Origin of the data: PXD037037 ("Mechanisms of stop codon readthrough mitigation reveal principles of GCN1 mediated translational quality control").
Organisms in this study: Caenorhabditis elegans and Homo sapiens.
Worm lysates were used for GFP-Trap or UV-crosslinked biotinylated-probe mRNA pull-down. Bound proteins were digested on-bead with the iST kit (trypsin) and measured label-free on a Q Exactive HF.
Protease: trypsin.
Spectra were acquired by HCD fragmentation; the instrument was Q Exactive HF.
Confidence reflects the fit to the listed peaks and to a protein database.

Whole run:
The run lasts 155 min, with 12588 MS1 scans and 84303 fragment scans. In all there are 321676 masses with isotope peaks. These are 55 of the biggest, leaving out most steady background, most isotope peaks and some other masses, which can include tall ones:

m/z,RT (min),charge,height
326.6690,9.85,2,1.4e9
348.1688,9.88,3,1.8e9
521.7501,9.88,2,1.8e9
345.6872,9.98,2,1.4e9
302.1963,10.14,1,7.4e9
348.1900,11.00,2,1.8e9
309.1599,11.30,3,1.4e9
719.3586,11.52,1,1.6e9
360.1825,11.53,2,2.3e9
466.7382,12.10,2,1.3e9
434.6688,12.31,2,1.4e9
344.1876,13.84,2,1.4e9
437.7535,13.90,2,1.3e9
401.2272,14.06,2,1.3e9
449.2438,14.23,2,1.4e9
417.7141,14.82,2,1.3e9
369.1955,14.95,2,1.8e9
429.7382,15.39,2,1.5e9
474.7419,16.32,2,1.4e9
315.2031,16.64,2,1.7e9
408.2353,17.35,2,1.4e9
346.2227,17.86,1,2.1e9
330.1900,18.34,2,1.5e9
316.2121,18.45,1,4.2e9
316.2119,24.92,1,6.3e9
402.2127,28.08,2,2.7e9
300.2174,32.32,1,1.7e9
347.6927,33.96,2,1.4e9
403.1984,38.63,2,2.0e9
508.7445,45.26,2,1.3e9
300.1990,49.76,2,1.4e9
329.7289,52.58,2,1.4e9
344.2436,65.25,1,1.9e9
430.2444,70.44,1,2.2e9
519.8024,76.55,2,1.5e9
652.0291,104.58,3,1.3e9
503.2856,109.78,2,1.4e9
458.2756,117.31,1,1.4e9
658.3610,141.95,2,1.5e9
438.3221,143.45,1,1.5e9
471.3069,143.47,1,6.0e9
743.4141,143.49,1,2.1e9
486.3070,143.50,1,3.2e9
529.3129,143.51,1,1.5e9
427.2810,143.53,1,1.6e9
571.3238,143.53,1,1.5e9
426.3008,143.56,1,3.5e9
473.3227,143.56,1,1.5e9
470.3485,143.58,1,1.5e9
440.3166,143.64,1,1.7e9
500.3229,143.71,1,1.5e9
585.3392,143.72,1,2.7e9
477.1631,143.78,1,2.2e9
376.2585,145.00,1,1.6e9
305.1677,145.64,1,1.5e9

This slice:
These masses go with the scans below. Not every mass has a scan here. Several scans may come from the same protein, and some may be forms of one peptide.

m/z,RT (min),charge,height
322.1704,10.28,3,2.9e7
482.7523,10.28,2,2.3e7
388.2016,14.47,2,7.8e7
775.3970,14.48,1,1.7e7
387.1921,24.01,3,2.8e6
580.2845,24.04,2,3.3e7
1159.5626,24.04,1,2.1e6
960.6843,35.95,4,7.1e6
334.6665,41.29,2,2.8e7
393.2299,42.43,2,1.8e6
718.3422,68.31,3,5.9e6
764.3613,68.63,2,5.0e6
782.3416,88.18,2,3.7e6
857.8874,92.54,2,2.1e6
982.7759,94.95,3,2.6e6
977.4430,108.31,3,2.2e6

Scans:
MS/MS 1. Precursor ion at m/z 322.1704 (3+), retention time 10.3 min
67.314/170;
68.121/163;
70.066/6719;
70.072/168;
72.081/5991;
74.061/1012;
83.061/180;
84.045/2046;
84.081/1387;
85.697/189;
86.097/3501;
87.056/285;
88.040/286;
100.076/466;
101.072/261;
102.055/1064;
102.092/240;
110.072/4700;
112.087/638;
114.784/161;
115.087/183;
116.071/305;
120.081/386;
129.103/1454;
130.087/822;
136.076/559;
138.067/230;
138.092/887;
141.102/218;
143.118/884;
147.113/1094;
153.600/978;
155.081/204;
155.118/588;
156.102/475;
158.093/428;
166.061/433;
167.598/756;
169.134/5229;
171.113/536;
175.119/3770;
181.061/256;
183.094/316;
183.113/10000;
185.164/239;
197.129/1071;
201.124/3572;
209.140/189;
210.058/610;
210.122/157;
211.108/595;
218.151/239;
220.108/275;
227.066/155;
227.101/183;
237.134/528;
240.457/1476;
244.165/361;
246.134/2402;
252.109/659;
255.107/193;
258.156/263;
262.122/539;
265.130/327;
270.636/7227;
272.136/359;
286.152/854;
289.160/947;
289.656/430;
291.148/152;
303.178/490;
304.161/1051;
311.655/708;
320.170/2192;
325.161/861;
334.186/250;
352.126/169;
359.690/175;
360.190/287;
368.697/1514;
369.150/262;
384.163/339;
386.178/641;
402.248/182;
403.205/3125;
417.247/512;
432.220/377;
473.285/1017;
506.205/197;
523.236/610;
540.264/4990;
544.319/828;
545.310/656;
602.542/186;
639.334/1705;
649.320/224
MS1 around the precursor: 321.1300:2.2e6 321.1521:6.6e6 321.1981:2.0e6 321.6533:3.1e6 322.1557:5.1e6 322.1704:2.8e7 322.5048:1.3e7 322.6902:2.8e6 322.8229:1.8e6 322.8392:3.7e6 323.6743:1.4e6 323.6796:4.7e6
Sequence: EVPVHNNR
Chance of being right: 0.99
Ions assigned: 175.119 [y1+] | 289.160 [y2+] | 403.205 [y3+] | 540.264 [y4+] | 270.636 [y4++] | 639.334 [y5+] | 320.170 [y5++] | 368.697 [y6++] | 246.134 [y6+++] | 158.093 [y1-NH3+] | 272.136 [y2-NH3+] | 386.178 [y3-NH3+] | 523.236 [y4-NH3+] | 262.122 [y4-NH3++] | 311.655 [y5-NH3++] | 211.108 [b2-H2O+] | 102.055 [a1+] | 201.124 [a2+] | 169.134 [internal VP-CO] | 197.129 [internal VP] | 209.140 [internal VH-CO] | 237.134 [internal VH] | 252.109 [internal HN] | 334.186 [internal PVH] | 70.066 [Imm-P] | 72.081 [Imm-V] | 84.045 [Imm-E-H2O] | 87.056 [Imm-N] | 110.072 [Imm-H] | 112.087 [Imm-R-NH3]

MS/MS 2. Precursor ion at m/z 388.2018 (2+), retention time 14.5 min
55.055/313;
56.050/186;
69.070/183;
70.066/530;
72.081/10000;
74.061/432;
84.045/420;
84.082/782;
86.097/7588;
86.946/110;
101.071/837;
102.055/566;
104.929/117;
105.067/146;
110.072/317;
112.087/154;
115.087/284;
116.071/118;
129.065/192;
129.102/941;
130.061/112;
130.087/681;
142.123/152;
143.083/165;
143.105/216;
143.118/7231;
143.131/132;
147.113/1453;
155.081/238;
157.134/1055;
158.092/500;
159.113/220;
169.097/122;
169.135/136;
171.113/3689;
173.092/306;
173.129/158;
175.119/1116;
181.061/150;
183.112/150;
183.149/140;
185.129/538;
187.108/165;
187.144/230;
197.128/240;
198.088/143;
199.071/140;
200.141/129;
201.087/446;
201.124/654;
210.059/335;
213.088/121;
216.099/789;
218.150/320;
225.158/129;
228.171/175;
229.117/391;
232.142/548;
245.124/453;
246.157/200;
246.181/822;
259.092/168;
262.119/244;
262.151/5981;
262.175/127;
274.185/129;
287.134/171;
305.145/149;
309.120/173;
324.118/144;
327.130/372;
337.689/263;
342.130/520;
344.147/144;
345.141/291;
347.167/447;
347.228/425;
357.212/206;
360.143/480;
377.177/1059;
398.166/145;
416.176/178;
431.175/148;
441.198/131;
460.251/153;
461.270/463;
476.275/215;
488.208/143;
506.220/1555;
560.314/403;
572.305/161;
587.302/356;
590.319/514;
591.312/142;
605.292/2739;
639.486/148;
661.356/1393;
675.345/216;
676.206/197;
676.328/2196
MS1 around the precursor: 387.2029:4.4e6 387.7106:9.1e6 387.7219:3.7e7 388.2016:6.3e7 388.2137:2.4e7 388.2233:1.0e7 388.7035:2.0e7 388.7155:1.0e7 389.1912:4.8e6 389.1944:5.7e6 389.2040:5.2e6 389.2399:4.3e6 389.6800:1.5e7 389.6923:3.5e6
Sequence: VAVEDSR
Chance of being right: 0.99
Ions assigned: 175.119 [y1+] | 262.151 [y2+] | 377.177 [y3+] | 506.220 [y4+] | 605.292 [y5+] | 676.328 [y6+] | 171.113 [b2+] | 158.092 [y1-NH3+] | 245.124 [y2-NH3+] | 488.208 [y4-H2O+] | 143.118 [a2+] | 201.124 [internal VE-CO] | 229.117 [internal VE] | 344.147 [internal VED] | 431.175 [internal VEDS] | 72.081 [Imm-V] | 84.045 [Imm-E-H2O] | 102.055 [Imm-E] | 112.087 [Imm-R-NH3]

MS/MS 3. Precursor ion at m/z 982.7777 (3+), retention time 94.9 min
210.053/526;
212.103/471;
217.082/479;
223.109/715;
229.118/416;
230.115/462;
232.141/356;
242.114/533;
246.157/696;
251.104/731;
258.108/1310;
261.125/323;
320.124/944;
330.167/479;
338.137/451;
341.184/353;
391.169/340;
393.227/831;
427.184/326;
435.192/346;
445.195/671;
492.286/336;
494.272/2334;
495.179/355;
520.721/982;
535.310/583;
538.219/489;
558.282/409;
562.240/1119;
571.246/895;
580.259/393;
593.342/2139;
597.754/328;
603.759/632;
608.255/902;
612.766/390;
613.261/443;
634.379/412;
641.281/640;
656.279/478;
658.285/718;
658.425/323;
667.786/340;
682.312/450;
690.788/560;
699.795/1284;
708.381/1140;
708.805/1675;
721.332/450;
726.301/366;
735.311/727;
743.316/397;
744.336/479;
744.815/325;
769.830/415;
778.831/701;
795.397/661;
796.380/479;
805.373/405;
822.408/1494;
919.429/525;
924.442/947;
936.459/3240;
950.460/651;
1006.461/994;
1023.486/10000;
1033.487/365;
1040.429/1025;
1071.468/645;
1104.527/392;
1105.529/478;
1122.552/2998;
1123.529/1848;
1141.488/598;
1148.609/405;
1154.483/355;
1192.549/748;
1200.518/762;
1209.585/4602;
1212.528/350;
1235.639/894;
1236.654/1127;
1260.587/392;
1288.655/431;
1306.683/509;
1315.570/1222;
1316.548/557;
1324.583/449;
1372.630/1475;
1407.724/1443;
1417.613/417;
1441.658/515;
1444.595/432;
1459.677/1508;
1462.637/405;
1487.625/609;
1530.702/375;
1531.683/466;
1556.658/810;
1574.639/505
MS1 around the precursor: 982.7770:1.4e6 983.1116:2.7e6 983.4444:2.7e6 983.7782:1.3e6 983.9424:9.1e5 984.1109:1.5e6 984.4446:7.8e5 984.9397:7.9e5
Sequence: SSTPATHLEM[Oxidation]EDTASYSVSNNDVTFAR
Chance of being right: 0.99
Ions assigned: 246.157 [y2+] | 393.227 [y3+] | 494.272 [y4+] | 593.342 [y5+] | 708.381 [y6+] | 822.408 [y7+] | 936.459 [y8+] | 1023.486 [y9+] | 1122.552 [y10+] | 1209.585 [y11+] | 1372.630 [y12+] | 1459.677 [y13+] | 1530.702 [y14+] | 682.312 [b7+] | 795.397 [b8+] | 924.442 [b9+] | 1071.468 [b10+] | 1200.518 [b11+] | 1315.570 [b12+] | 658.285 [b12++] | 708.805 [b13++] | 1487.625 [b14+] | 1574.639 [b15+] | 805.373 [y7-NH3+] | 919.429 [y8-NH3+] | 1006.461 [y9-NH3+] | 1104.527 [y10-H2O+] | 1105.529 [y10-NH3+] | 1192.549 [y11-NH3+] | 1441.658 [y13-H2O+] | 721.332 [y13-H2O++] | 258.108 [b3-H2O+] | 699.795 [b13-H2O++] | 735.311 [b14-H2O++] | 1556.658 [b15-H2O+] | 778.831 [b15-H2O++] | 217.082 [internal DT] | 223.109 [internal SY-CO] | 251.104 [internal SY] | 320.124 [internal SYS-H2O] | 338.137 [internal SYS]

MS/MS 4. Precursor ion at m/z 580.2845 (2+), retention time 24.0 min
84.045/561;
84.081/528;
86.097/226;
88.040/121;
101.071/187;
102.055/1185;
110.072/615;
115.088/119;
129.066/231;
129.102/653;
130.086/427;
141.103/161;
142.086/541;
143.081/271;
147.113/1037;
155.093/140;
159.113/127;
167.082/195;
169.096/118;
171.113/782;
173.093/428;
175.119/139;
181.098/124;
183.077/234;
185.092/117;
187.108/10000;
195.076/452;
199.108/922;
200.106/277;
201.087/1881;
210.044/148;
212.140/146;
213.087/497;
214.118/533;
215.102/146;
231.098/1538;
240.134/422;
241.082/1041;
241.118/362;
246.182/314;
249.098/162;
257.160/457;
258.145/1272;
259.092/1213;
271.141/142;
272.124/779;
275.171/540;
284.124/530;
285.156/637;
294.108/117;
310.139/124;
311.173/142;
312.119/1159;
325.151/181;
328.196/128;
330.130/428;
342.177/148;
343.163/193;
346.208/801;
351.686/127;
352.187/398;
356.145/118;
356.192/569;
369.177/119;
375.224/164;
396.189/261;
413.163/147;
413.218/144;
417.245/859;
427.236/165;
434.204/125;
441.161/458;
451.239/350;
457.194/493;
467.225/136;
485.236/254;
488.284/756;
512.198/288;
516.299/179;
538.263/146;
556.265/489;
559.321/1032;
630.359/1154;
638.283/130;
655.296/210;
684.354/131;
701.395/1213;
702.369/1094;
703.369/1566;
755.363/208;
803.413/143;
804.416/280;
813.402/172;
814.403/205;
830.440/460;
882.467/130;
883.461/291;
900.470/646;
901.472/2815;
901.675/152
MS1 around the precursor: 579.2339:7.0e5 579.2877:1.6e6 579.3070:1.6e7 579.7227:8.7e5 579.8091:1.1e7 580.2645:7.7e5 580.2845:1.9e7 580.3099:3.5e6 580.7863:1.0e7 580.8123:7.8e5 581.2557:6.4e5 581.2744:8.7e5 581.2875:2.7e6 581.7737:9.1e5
Sequence: EEAEAAAAAAQK
Chance of being right: 0.99
Ions assigned: 147.113 [y1+] | 275.171 [y2+] | 346.208 [y3+] | 417.245 [y4+] | 488.284 [y5+] | 559.321 [y6+] | 630.359 [y7+] | 701.395 [y8+] | 830.440 [y9+] | 901.472 [y10+] | 451.239 [y10++] | 259.092 [b2+] | 330.130 [b3+] | 129.102 [y1-H2O+] | 130.086 [y1-NH3+] | 257.160 [y2-H2O+] | 258.145 [y2-NH3+] | 328.196 [y3-H2O+] | 883.461 [y10-H2O+] | 241.082 [b2-H2O+] | 312.119 [b3-H2O+] | 441.161 [b4-H2O+] | 512.198 [b5-H2O+] | 102.055 [a1+] | 231.098 [a2+] | 214.118 [internal AAA] | 271.141 [internal AAQ] | 272.124 [internal AEA] | 285.156 [internal AAAA] | 342.177 [internal AAAQ] | 343.163 [internal AEAA] | 84.045 [Imm-E-H2O] | 84.081 [Imm-K-NH3] | 101.071 [Imm-Q]

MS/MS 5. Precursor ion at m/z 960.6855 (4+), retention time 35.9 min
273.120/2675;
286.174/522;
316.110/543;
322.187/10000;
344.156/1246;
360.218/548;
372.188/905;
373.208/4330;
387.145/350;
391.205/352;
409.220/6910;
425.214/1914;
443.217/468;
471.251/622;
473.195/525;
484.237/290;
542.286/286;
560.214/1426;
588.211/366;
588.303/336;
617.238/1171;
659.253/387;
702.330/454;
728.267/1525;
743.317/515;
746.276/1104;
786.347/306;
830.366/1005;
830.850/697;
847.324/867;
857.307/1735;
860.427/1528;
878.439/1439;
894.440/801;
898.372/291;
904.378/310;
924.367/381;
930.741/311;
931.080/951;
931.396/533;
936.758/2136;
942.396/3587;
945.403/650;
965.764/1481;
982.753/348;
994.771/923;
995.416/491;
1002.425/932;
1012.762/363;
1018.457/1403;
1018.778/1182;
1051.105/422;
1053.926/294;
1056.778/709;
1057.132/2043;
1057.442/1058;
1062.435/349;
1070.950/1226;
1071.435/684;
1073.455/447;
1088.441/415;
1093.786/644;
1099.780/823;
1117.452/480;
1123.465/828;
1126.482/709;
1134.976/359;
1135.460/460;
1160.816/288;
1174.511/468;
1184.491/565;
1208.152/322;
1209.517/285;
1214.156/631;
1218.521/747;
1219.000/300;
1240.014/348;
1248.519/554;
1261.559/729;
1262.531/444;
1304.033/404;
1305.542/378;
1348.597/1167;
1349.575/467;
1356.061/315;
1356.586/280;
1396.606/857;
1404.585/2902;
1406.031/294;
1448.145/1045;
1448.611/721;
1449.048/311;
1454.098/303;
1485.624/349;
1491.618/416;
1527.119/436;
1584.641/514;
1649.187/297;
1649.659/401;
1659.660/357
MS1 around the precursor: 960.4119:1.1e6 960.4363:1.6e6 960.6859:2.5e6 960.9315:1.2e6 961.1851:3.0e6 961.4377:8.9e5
Sequence: VVSGQAEDASSPSQQVQHTQDSSHSSTQNENSQPEK isolated at M+1
Chance of being right: 0.95
Ions assigned: 373.208 [y3+] | 588.303 [y5+] | 702.330 [y6+] | 1174.511 [y10+] | 1261.559 [y11+] | 1348.597 [y12+] | 1485.624 [y13+] | 743.317 [y13++] | 830.366 [y15++] | 1002.425 [y18++] | 1070.950 [y19++] | 1134.976 [y20++] | 936.758 [y25+++] | 1448.145 [y26++] | 965.764 [y26+++] | 994.771 [y27+++] | 1018.457 [y28+++] | 1056.778 [y29+++] | 1649.187 [y30++] | 1123.465 [y31+++] | 286.174 [b3+] | 471.251 [b5+] | 542.286 [b6+] | 786.347 [b8+] | 484.237 [y4-NH3+] | 1062.435 [y19-NH3++] | 1126.482 [y20-NH3++] | 1240.014 [y22-NH3++] | 273.120 [internal SGQ] | 316.110 [internal AED] | 344.156 [internal SQQ] | 372.188 [internal VSGQ] | 473.195 [internal TQNE]

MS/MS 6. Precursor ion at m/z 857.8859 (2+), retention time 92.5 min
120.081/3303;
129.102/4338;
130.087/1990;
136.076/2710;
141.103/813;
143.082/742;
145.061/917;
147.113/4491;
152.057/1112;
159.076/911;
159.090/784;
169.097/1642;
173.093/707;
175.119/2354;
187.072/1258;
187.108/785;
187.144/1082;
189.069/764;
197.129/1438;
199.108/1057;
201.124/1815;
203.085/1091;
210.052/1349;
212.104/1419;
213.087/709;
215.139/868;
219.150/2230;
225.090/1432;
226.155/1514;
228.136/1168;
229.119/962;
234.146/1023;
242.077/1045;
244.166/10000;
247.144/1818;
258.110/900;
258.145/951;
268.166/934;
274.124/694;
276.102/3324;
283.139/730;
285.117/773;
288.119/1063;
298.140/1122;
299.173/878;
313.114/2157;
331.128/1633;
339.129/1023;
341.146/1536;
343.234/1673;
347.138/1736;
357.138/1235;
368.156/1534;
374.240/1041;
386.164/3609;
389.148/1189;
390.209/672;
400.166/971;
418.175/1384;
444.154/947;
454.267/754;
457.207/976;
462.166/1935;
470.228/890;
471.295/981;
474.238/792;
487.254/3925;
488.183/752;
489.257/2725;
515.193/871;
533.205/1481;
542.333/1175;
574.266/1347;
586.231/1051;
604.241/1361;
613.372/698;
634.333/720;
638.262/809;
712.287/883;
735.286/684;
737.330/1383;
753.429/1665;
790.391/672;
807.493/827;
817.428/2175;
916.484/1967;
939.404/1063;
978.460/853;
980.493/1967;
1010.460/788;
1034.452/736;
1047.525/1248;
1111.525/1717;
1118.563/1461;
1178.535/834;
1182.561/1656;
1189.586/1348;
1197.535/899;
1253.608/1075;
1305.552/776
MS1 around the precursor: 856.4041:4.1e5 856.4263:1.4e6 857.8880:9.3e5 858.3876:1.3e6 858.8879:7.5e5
Sequence: ADSGMAAMYGM[Oxidation]AAQVPK
Chance of being right: 0.99
Ions assigned: 147.113 [y1+] | 244.166 [y2+] | 343.234 [y3+] | 471.295 [y4+] | 542.333 [y5+] | 613.372 [y6+] | 817.428 [y8+] | 980.493 [y9+] | 1111.525 [y10+] | 1182.561 [y11+] | 1253.608 [y12+] | 187.072 [b2+] | 331.128 [b4+] | 462.166 [b5+] | 533.205 [b6+] | 604.241 [b7+] | 735.286 [b8+] | 129.102 [y1-H2O+] | 130.087 [y1-NH3+] | 226.155 [y2-H2O+] | 454.267 [y4-NH3+] | 753.429 [y8-CH4SO+] | 313.114 [b4-H2O+] | 444.154 [b5-H2O+] | 515.193 [b6-H2O+] | 586.231 [b7-H2O+] | 159.076 [a2+] | 274.124 [internal MAA] | 276.102 [internal SGM] | 299.173 [internal AQV] | 347.138 [internal SGMA] | 418.175 [internal M[Oxidation]AAQ] | 136.076 [Imm-Y]

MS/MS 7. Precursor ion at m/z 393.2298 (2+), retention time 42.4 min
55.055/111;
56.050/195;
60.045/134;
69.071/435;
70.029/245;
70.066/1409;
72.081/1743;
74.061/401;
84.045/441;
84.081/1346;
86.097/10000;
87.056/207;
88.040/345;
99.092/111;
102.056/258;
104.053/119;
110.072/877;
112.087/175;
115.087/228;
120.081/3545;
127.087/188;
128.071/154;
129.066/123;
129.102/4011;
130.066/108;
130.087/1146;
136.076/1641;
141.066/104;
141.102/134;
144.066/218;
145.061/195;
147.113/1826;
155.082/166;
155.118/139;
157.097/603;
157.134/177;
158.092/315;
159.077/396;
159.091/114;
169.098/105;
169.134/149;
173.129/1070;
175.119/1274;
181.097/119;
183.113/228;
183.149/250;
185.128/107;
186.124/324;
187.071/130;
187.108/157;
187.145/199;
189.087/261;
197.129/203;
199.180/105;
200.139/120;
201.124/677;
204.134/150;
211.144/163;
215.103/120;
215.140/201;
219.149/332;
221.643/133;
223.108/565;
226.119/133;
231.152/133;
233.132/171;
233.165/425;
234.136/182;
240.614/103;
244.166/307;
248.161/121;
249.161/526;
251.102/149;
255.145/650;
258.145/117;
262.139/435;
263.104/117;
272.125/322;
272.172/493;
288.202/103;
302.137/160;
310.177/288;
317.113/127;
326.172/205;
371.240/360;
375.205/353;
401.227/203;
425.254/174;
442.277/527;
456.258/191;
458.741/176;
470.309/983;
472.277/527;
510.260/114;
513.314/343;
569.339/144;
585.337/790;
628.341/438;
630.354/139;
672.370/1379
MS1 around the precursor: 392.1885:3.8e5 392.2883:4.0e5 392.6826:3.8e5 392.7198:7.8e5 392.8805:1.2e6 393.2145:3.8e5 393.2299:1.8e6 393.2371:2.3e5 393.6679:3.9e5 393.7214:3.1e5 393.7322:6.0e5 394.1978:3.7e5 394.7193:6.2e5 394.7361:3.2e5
Sequence: ISDVVPR
Chance of being right: 0.99
Ions assigned: 175.119 [y1+] | 272.172 [y2+] | 371.240 [y3+] | 470.309 [y4+] | 585.337 [y5+] | 672.370 [y6+] | 201.124 [b2+] | 158.092 [y1-NH3+] | 255.145 [y2-NH3+] | 183.113 [b2-H2O+] | 173.129 [a2+] | 169.134 [internal VP-CO] | 187.108 [internal DV-CO] | 197.129 [internal VP] | 215.103 [internal DV] | 302.137 [internal SDV] | 60.045 [Imm-S] | 70.066 [Imm-P] | 72.081 [Imm-V] | 86.097 [Imm-L/I] | 88.040 [Imm-D] | 112.087 [Imm-R-NH3]

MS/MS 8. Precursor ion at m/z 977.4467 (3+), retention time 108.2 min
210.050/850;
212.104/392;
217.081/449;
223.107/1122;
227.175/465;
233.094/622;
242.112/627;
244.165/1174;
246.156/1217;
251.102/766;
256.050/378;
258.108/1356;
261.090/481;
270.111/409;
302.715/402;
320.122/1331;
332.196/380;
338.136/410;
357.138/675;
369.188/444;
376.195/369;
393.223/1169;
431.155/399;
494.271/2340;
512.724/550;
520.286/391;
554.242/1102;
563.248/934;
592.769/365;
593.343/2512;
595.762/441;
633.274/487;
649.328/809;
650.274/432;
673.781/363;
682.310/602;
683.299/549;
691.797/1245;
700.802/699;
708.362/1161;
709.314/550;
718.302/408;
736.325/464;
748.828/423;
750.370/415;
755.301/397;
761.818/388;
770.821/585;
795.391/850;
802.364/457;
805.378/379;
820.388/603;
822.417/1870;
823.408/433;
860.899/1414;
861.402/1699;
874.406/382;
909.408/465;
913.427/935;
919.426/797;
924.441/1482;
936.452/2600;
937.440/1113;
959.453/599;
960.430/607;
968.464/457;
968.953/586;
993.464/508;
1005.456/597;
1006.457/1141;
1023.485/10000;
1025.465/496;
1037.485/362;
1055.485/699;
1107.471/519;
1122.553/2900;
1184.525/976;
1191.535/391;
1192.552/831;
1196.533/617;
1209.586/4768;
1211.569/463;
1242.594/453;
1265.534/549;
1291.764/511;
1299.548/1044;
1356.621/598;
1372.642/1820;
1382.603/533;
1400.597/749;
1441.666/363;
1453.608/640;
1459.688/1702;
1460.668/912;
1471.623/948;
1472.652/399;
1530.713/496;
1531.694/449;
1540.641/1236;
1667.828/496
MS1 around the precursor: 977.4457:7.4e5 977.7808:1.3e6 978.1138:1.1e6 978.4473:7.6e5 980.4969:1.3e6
Relative to scan 3, the neutral mass is about 15.99 Da lighter. Recurring here: that scan's y7+, y8+, y9+, y10+, y11+, y12+, y13+ and y14+. Shifted by that mass, divided by the ion's charge: that scan's b10+ to 1055.485, b11+ to 1184.525, b12++ to 650.274, b13++ to 700.802, b14+ to 1471.623.
Sequence: SSTPATHLEMEDTASYSVSNNDVTFAR
Chance of being right: 0.99
Ions assigned: 246.156 [y2+] | 393.223 [y3+] | 494.271 [y4+] | 593.343 [y5+] | 708.362 [y6+] | 822.417 [y7+] | 936.452 [y8+] | 1023.485 [y9+] | 1122.553 [y10+] | 1209.586 [y11+] | 1372.642 [y12+] | 1459.688 [y13+] | 1530.713 [y14+] | 682.310 [b7+] | 795.391 [b8+] | 924.441 [b9+] | 1055.485 [b10+] | 1184.525 [b11+] | 592.769 [b11++] | 1299.548 [b12+] | 650.274 [b12++] | 1400.597 [b13+] | 700.802 [b13++] | 1471.623 [b14+] | 736.325 [b14++] | 376.195 [y3-NH3+] | 805.378 [y7-NH3+] | 919.426 [y8-NH3+] | 1006.457 [y9-NH3+] | 1192.552 [y11-NH3+] | 1441.666 [y13-H2O+] | 258.108 [b3-H2O+] | 1037.485 [b10-H2O+] | 1382.603 [b13-H2O+] | 691.797 [b13-H2O++] | 1453.608 [b14-H2O+] | 1540.641 [b15-H2O+] | 770.821 [b15-H2O++] | 217.081 [internal DT] | 223.107 [internal SY-CO] | 233.094 [internal EM-CO] | 251.102 [internal SY] | 261.090 [internal EM] | 320.122 [internal SYS-H2O] | 338.136 [internal SYS] | 520.286 [internal PATHL] | 649.328 [internal PATHLE]

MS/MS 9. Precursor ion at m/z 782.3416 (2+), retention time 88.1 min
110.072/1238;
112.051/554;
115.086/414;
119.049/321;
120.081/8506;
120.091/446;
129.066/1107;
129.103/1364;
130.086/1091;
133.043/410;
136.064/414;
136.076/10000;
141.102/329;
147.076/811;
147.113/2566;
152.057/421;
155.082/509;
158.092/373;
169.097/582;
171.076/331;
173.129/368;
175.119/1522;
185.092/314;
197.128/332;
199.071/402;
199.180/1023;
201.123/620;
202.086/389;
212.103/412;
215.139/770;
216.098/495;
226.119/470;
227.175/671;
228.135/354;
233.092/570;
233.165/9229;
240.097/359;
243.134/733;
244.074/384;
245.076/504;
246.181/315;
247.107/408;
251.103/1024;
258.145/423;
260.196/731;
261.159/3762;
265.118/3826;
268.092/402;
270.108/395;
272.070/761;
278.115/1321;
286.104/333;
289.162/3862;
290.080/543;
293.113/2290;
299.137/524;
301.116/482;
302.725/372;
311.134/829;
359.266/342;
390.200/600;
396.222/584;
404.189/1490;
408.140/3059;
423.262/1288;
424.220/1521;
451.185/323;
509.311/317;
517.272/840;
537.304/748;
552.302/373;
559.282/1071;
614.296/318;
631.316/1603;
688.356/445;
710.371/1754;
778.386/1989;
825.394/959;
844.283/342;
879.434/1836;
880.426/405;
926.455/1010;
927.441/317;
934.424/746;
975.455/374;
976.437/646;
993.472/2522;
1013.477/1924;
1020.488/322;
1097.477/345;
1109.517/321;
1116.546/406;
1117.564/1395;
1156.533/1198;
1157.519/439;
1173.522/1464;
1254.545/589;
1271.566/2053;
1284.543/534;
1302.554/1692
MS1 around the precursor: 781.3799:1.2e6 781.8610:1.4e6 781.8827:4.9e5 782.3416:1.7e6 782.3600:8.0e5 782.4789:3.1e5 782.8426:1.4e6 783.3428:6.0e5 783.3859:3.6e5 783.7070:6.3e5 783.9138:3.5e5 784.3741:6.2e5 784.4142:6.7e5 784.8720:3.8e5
Sequence: YEDYNTFNIDGGR
Chance of being right: 0.99
Ions assigned: 175.119 [y1+] | 289.162 [y3+] | 404.189 [y4+] | 517.272 [y5+] | 631.316 [y6+] | 778.386 [y7+] | 879.434 [y8+] | 993.472 [y9+] | 1156.533 [y10+] | 1271.566 [y11+] | 293.113 [b2+] | 408.140 [b3+] | 158.092 [y1-NH3+] | 975.455 [y9-H2O+] | 1254.545 [y11-NH3+] | 265.118 [a2+] | 216.098 [internal NT] | 228.135 [internal NI] | 245.076 [internal ED] | 278.115 [internal YN] | 120.081 [Imm-F] | 136.076 [Imm-Y]
Looks chimeric with: FLEC[Carbamidomethyl]STDGTEYIK [z=2] - 147.113 [y1+] | 260.196 [y2+] | 261.159 [b2+] | 390.200 [b3+] | 423.262 [y3+] | 552.302 [y4+] | 710.371 [y6+] | 825.394 [y7+] | 1013.477 [y9+] | 1302.554 [y11+]

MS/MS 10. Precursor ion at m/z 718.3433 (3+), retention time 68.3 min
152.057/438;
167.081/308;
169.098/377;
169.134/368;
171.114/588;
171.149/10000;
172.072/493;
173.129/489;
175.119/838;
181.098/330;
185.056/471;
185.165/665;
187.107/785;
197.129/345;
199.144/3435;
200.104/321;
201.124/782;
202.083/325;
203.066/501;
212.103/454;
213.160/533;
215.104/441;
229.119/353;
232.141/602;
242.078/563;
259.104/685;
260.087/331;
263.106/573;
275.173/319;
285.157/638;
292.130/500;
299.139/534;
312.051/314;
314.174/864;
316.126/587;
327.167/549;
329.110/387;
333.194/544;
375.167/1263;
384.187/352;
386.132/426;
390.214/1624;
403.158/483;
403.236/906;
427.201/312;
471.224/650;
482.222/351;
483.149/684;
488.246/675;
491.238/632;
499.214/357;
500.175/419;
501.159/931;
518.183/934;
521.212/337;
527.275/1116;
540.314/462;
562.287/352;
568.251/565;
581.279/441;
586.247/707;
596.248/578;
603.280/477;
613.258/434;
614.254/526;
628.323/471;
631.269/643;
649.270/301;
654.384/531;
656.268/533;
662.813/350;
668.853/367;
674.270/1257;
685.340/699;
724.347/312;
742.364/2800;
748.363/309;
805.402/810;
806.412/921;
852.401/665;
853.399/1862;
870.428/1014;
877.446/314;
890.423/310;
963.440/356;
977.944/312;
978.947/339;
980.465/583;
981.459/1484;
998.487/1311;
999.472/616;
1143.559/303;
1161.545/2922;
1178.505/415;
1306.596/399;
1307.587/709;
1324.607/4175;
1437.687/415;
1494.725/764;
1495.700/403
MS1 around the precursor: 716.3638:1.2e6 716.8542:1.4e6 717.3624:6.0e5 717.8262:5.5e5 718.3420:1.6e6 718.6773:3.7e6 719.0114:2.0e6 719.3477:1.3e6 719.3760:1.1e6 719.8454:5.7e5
Sequence: VVDSGSNGIYYQQGGTHGWK
Chance of being right: 0.99
Ions assigned: 333.194 [y2+] | 390.214 [y3+] | 527.275 [y4+] | 628.323 [y5+] | 685.340 [y6+] | 742.364 [y7+] | 870.428 [y8+] | 998.487 [y9+] | 1161.545 [y10+] | 581.279 [y10++] | 1324.607 [y11+] | 662.813 [y11++] | 1437.687 [y12+] | 1494.725 [y13+] | 977.944 [y18++] | 199.144 [b2+] | 314.174 [b3+] | 724.347 [y7-H2O+] | 852.401 [y8-H2O+] | 853.399 [y8-NH3+] | 427.201 [y8-NH3++] | 980.465 [y9-H2O+] | 981.459 [y9-NH3+] | 491.238 [y9-NH3++] | 1306.596 [y11-H2O+] | 1307.587 [y11-NH3+] | 171.149 [a2+] | 171.114 [internal GI] | 172.072 [internal NG] | 185.056 [internal DS-H2O] | 187.107 [internal VD-CO] | 202.083 [internal SN] | 203.066 [internal DS] | 215.104 [internal VD] | 242.078 [internal DSG-H2O] | 259.104 [internal GSN] | 260.087 [internal DSG] | 285.157 [internal NGI] | 292.130 [internal YQ] | 316.126 [internal GSNG]

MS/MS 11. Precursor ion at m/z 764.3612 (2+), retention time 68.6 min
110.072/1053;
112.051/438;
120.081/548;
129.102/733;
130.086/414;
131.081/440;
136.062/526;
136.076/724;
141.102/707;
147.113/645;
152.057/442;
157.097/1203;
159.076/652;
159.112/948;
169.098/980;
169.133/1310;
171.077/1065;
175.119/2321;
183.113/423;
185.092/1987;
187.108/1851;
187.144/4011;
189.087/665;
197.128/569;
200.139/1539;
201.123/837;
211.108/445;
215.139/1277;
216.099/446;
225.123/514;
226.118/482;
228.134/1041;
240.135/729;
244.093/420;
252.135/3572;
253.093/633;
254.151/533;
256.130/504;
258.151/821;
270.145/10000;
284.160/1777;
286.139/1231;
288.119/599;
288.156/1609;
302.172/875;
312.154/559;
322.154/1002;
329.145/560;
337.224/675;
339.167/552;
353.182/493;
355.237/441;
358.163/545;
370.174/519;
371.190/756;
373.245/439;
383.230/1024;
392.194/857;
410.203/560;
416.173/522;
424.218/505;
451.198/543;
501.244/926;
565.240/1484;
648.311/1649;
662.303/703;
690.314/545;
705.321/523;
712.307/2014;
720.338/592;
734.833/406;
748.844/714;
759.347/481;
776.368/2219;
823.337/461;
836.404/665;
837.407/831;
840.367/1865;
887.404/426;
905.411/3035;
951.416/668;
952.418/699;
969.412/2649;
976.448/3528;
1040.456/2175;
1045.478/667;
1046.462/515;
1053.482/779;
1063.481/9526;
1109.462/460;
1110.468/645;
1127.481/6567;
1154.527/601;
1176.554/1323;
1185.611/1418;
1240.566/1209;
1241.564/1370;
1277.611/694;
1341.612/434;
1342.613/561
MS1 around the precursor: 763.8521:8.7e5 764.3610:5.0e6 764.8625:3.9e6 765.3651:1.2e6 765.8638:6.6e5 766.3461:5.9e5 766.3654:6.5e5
Sequence: VSTISAEQFNEM[Oxidation]R
Chance of being right: 0.99
Ions assigned: 175.119 [y1+] | 322.154 [y2+] | 451.198 [y3+] | 565.240 [y4+] | 712.307 [y5+] | 840.367 [y6+] | 969.412 [y7+] | 1040.456 [y8+] | 1127.481 [y9+] | 1240.566 [y10+] | 1341.612 [y11+] | 187.108 [b2+] | 288.156 [b3+] | 501.244 [y4-CH4SO+] | 648.311 [y5-CH4SO+] | 776.368 [y6-CH4SO+] | 823.337 [y6-NH3+] | 905.411 [y7-CH4SO+] | 976.448 [y8-CH4SO+] | 1063.481 [y9-CH4SO+] | 1109.462 [y9-H2O+] | 1277.611 [y11-CH4SO+] | 662.303 [y11-H2O++] | 169.098 [b2-H2O+] | 270.145 [b3-H2O+] | 383.230 [b4-H2O+] | 159.112 [a2+] | 284.160 [internal STI-H2O] | 288.119 [internal SAE] | 302.172 [internal STI] | 329.145 [internal AEQ] | 120.081 [Imm-F] | 1241.564 [y10+ isotope] | 1342.613 [y11+ isotope]

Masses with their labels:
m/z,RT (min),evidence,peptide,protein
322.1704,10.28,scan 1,EVPVHNNR,Y45G12B.2
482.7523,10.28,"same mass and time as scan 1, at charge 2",EVPVHNNR,Y45G12B.2
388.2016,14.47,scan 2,VAVEDSR,Y45G12B.2
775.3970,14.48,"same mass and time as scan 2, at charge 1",VAVEDSR,Y45G12B.2
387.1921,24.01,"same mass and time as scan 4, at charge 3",EEAEAAAAAAQK,larp-1
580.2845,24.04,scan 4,EEAEAAAAAAQK,larp-1
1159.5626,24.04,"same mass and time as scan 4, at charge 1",EEAEAAAAAAQK,larp-1
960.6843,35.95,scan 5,VVSGQAEDASSPSQQVQHTQDSSHSSTQNENSQPEK isolated at M+1,larp-1
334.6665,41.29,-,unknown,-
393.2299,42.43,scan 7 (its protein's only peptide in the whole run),ISDVVPR,rbg-2 (rests on one peptide)
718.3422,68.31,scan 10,VVDSGSNGIYYQQGGTHGWK,larp-1
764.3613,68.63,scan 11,VSTISAEQFNEM[Oxidation]R,larp-1
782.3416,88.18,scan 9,YEDYNTFNIDGGR,spl-1
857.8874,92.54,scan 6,ADSGMAAMYGM[Oxidation]AAQVPK,spl-1
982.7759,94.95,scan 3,SSTPATHLEM[Oxidation]EDTASYSVSNNDVTFAR,Y45G12B.2
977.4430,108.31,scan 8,SSTPATHLEMEDTASYSVSNNDVTFAR,Y45G12B.2

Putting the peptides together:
- Scans 1, 2, 3 and 8: 3 peptides of Zinc finger protein-like 1 homolog (Y45G12B.2, Q9N4Y9). These scans cover residues 161-195 and 299-305 of its 309 residues.
- Scans 4, 5, 10 and 11: 4 peptides of La-related protein 1 (larp-1, D5MCN2). These scans cover residues 13-48, 130-141, 333-352 and 858-870 of its 1150 residues.
- Scans 6 and 9: 2 peptides of Sphingosine-1-phosphate lyase (spl-1, Q9Y194). These scans cover residues 126-138 and 513-529 of its 552 residues.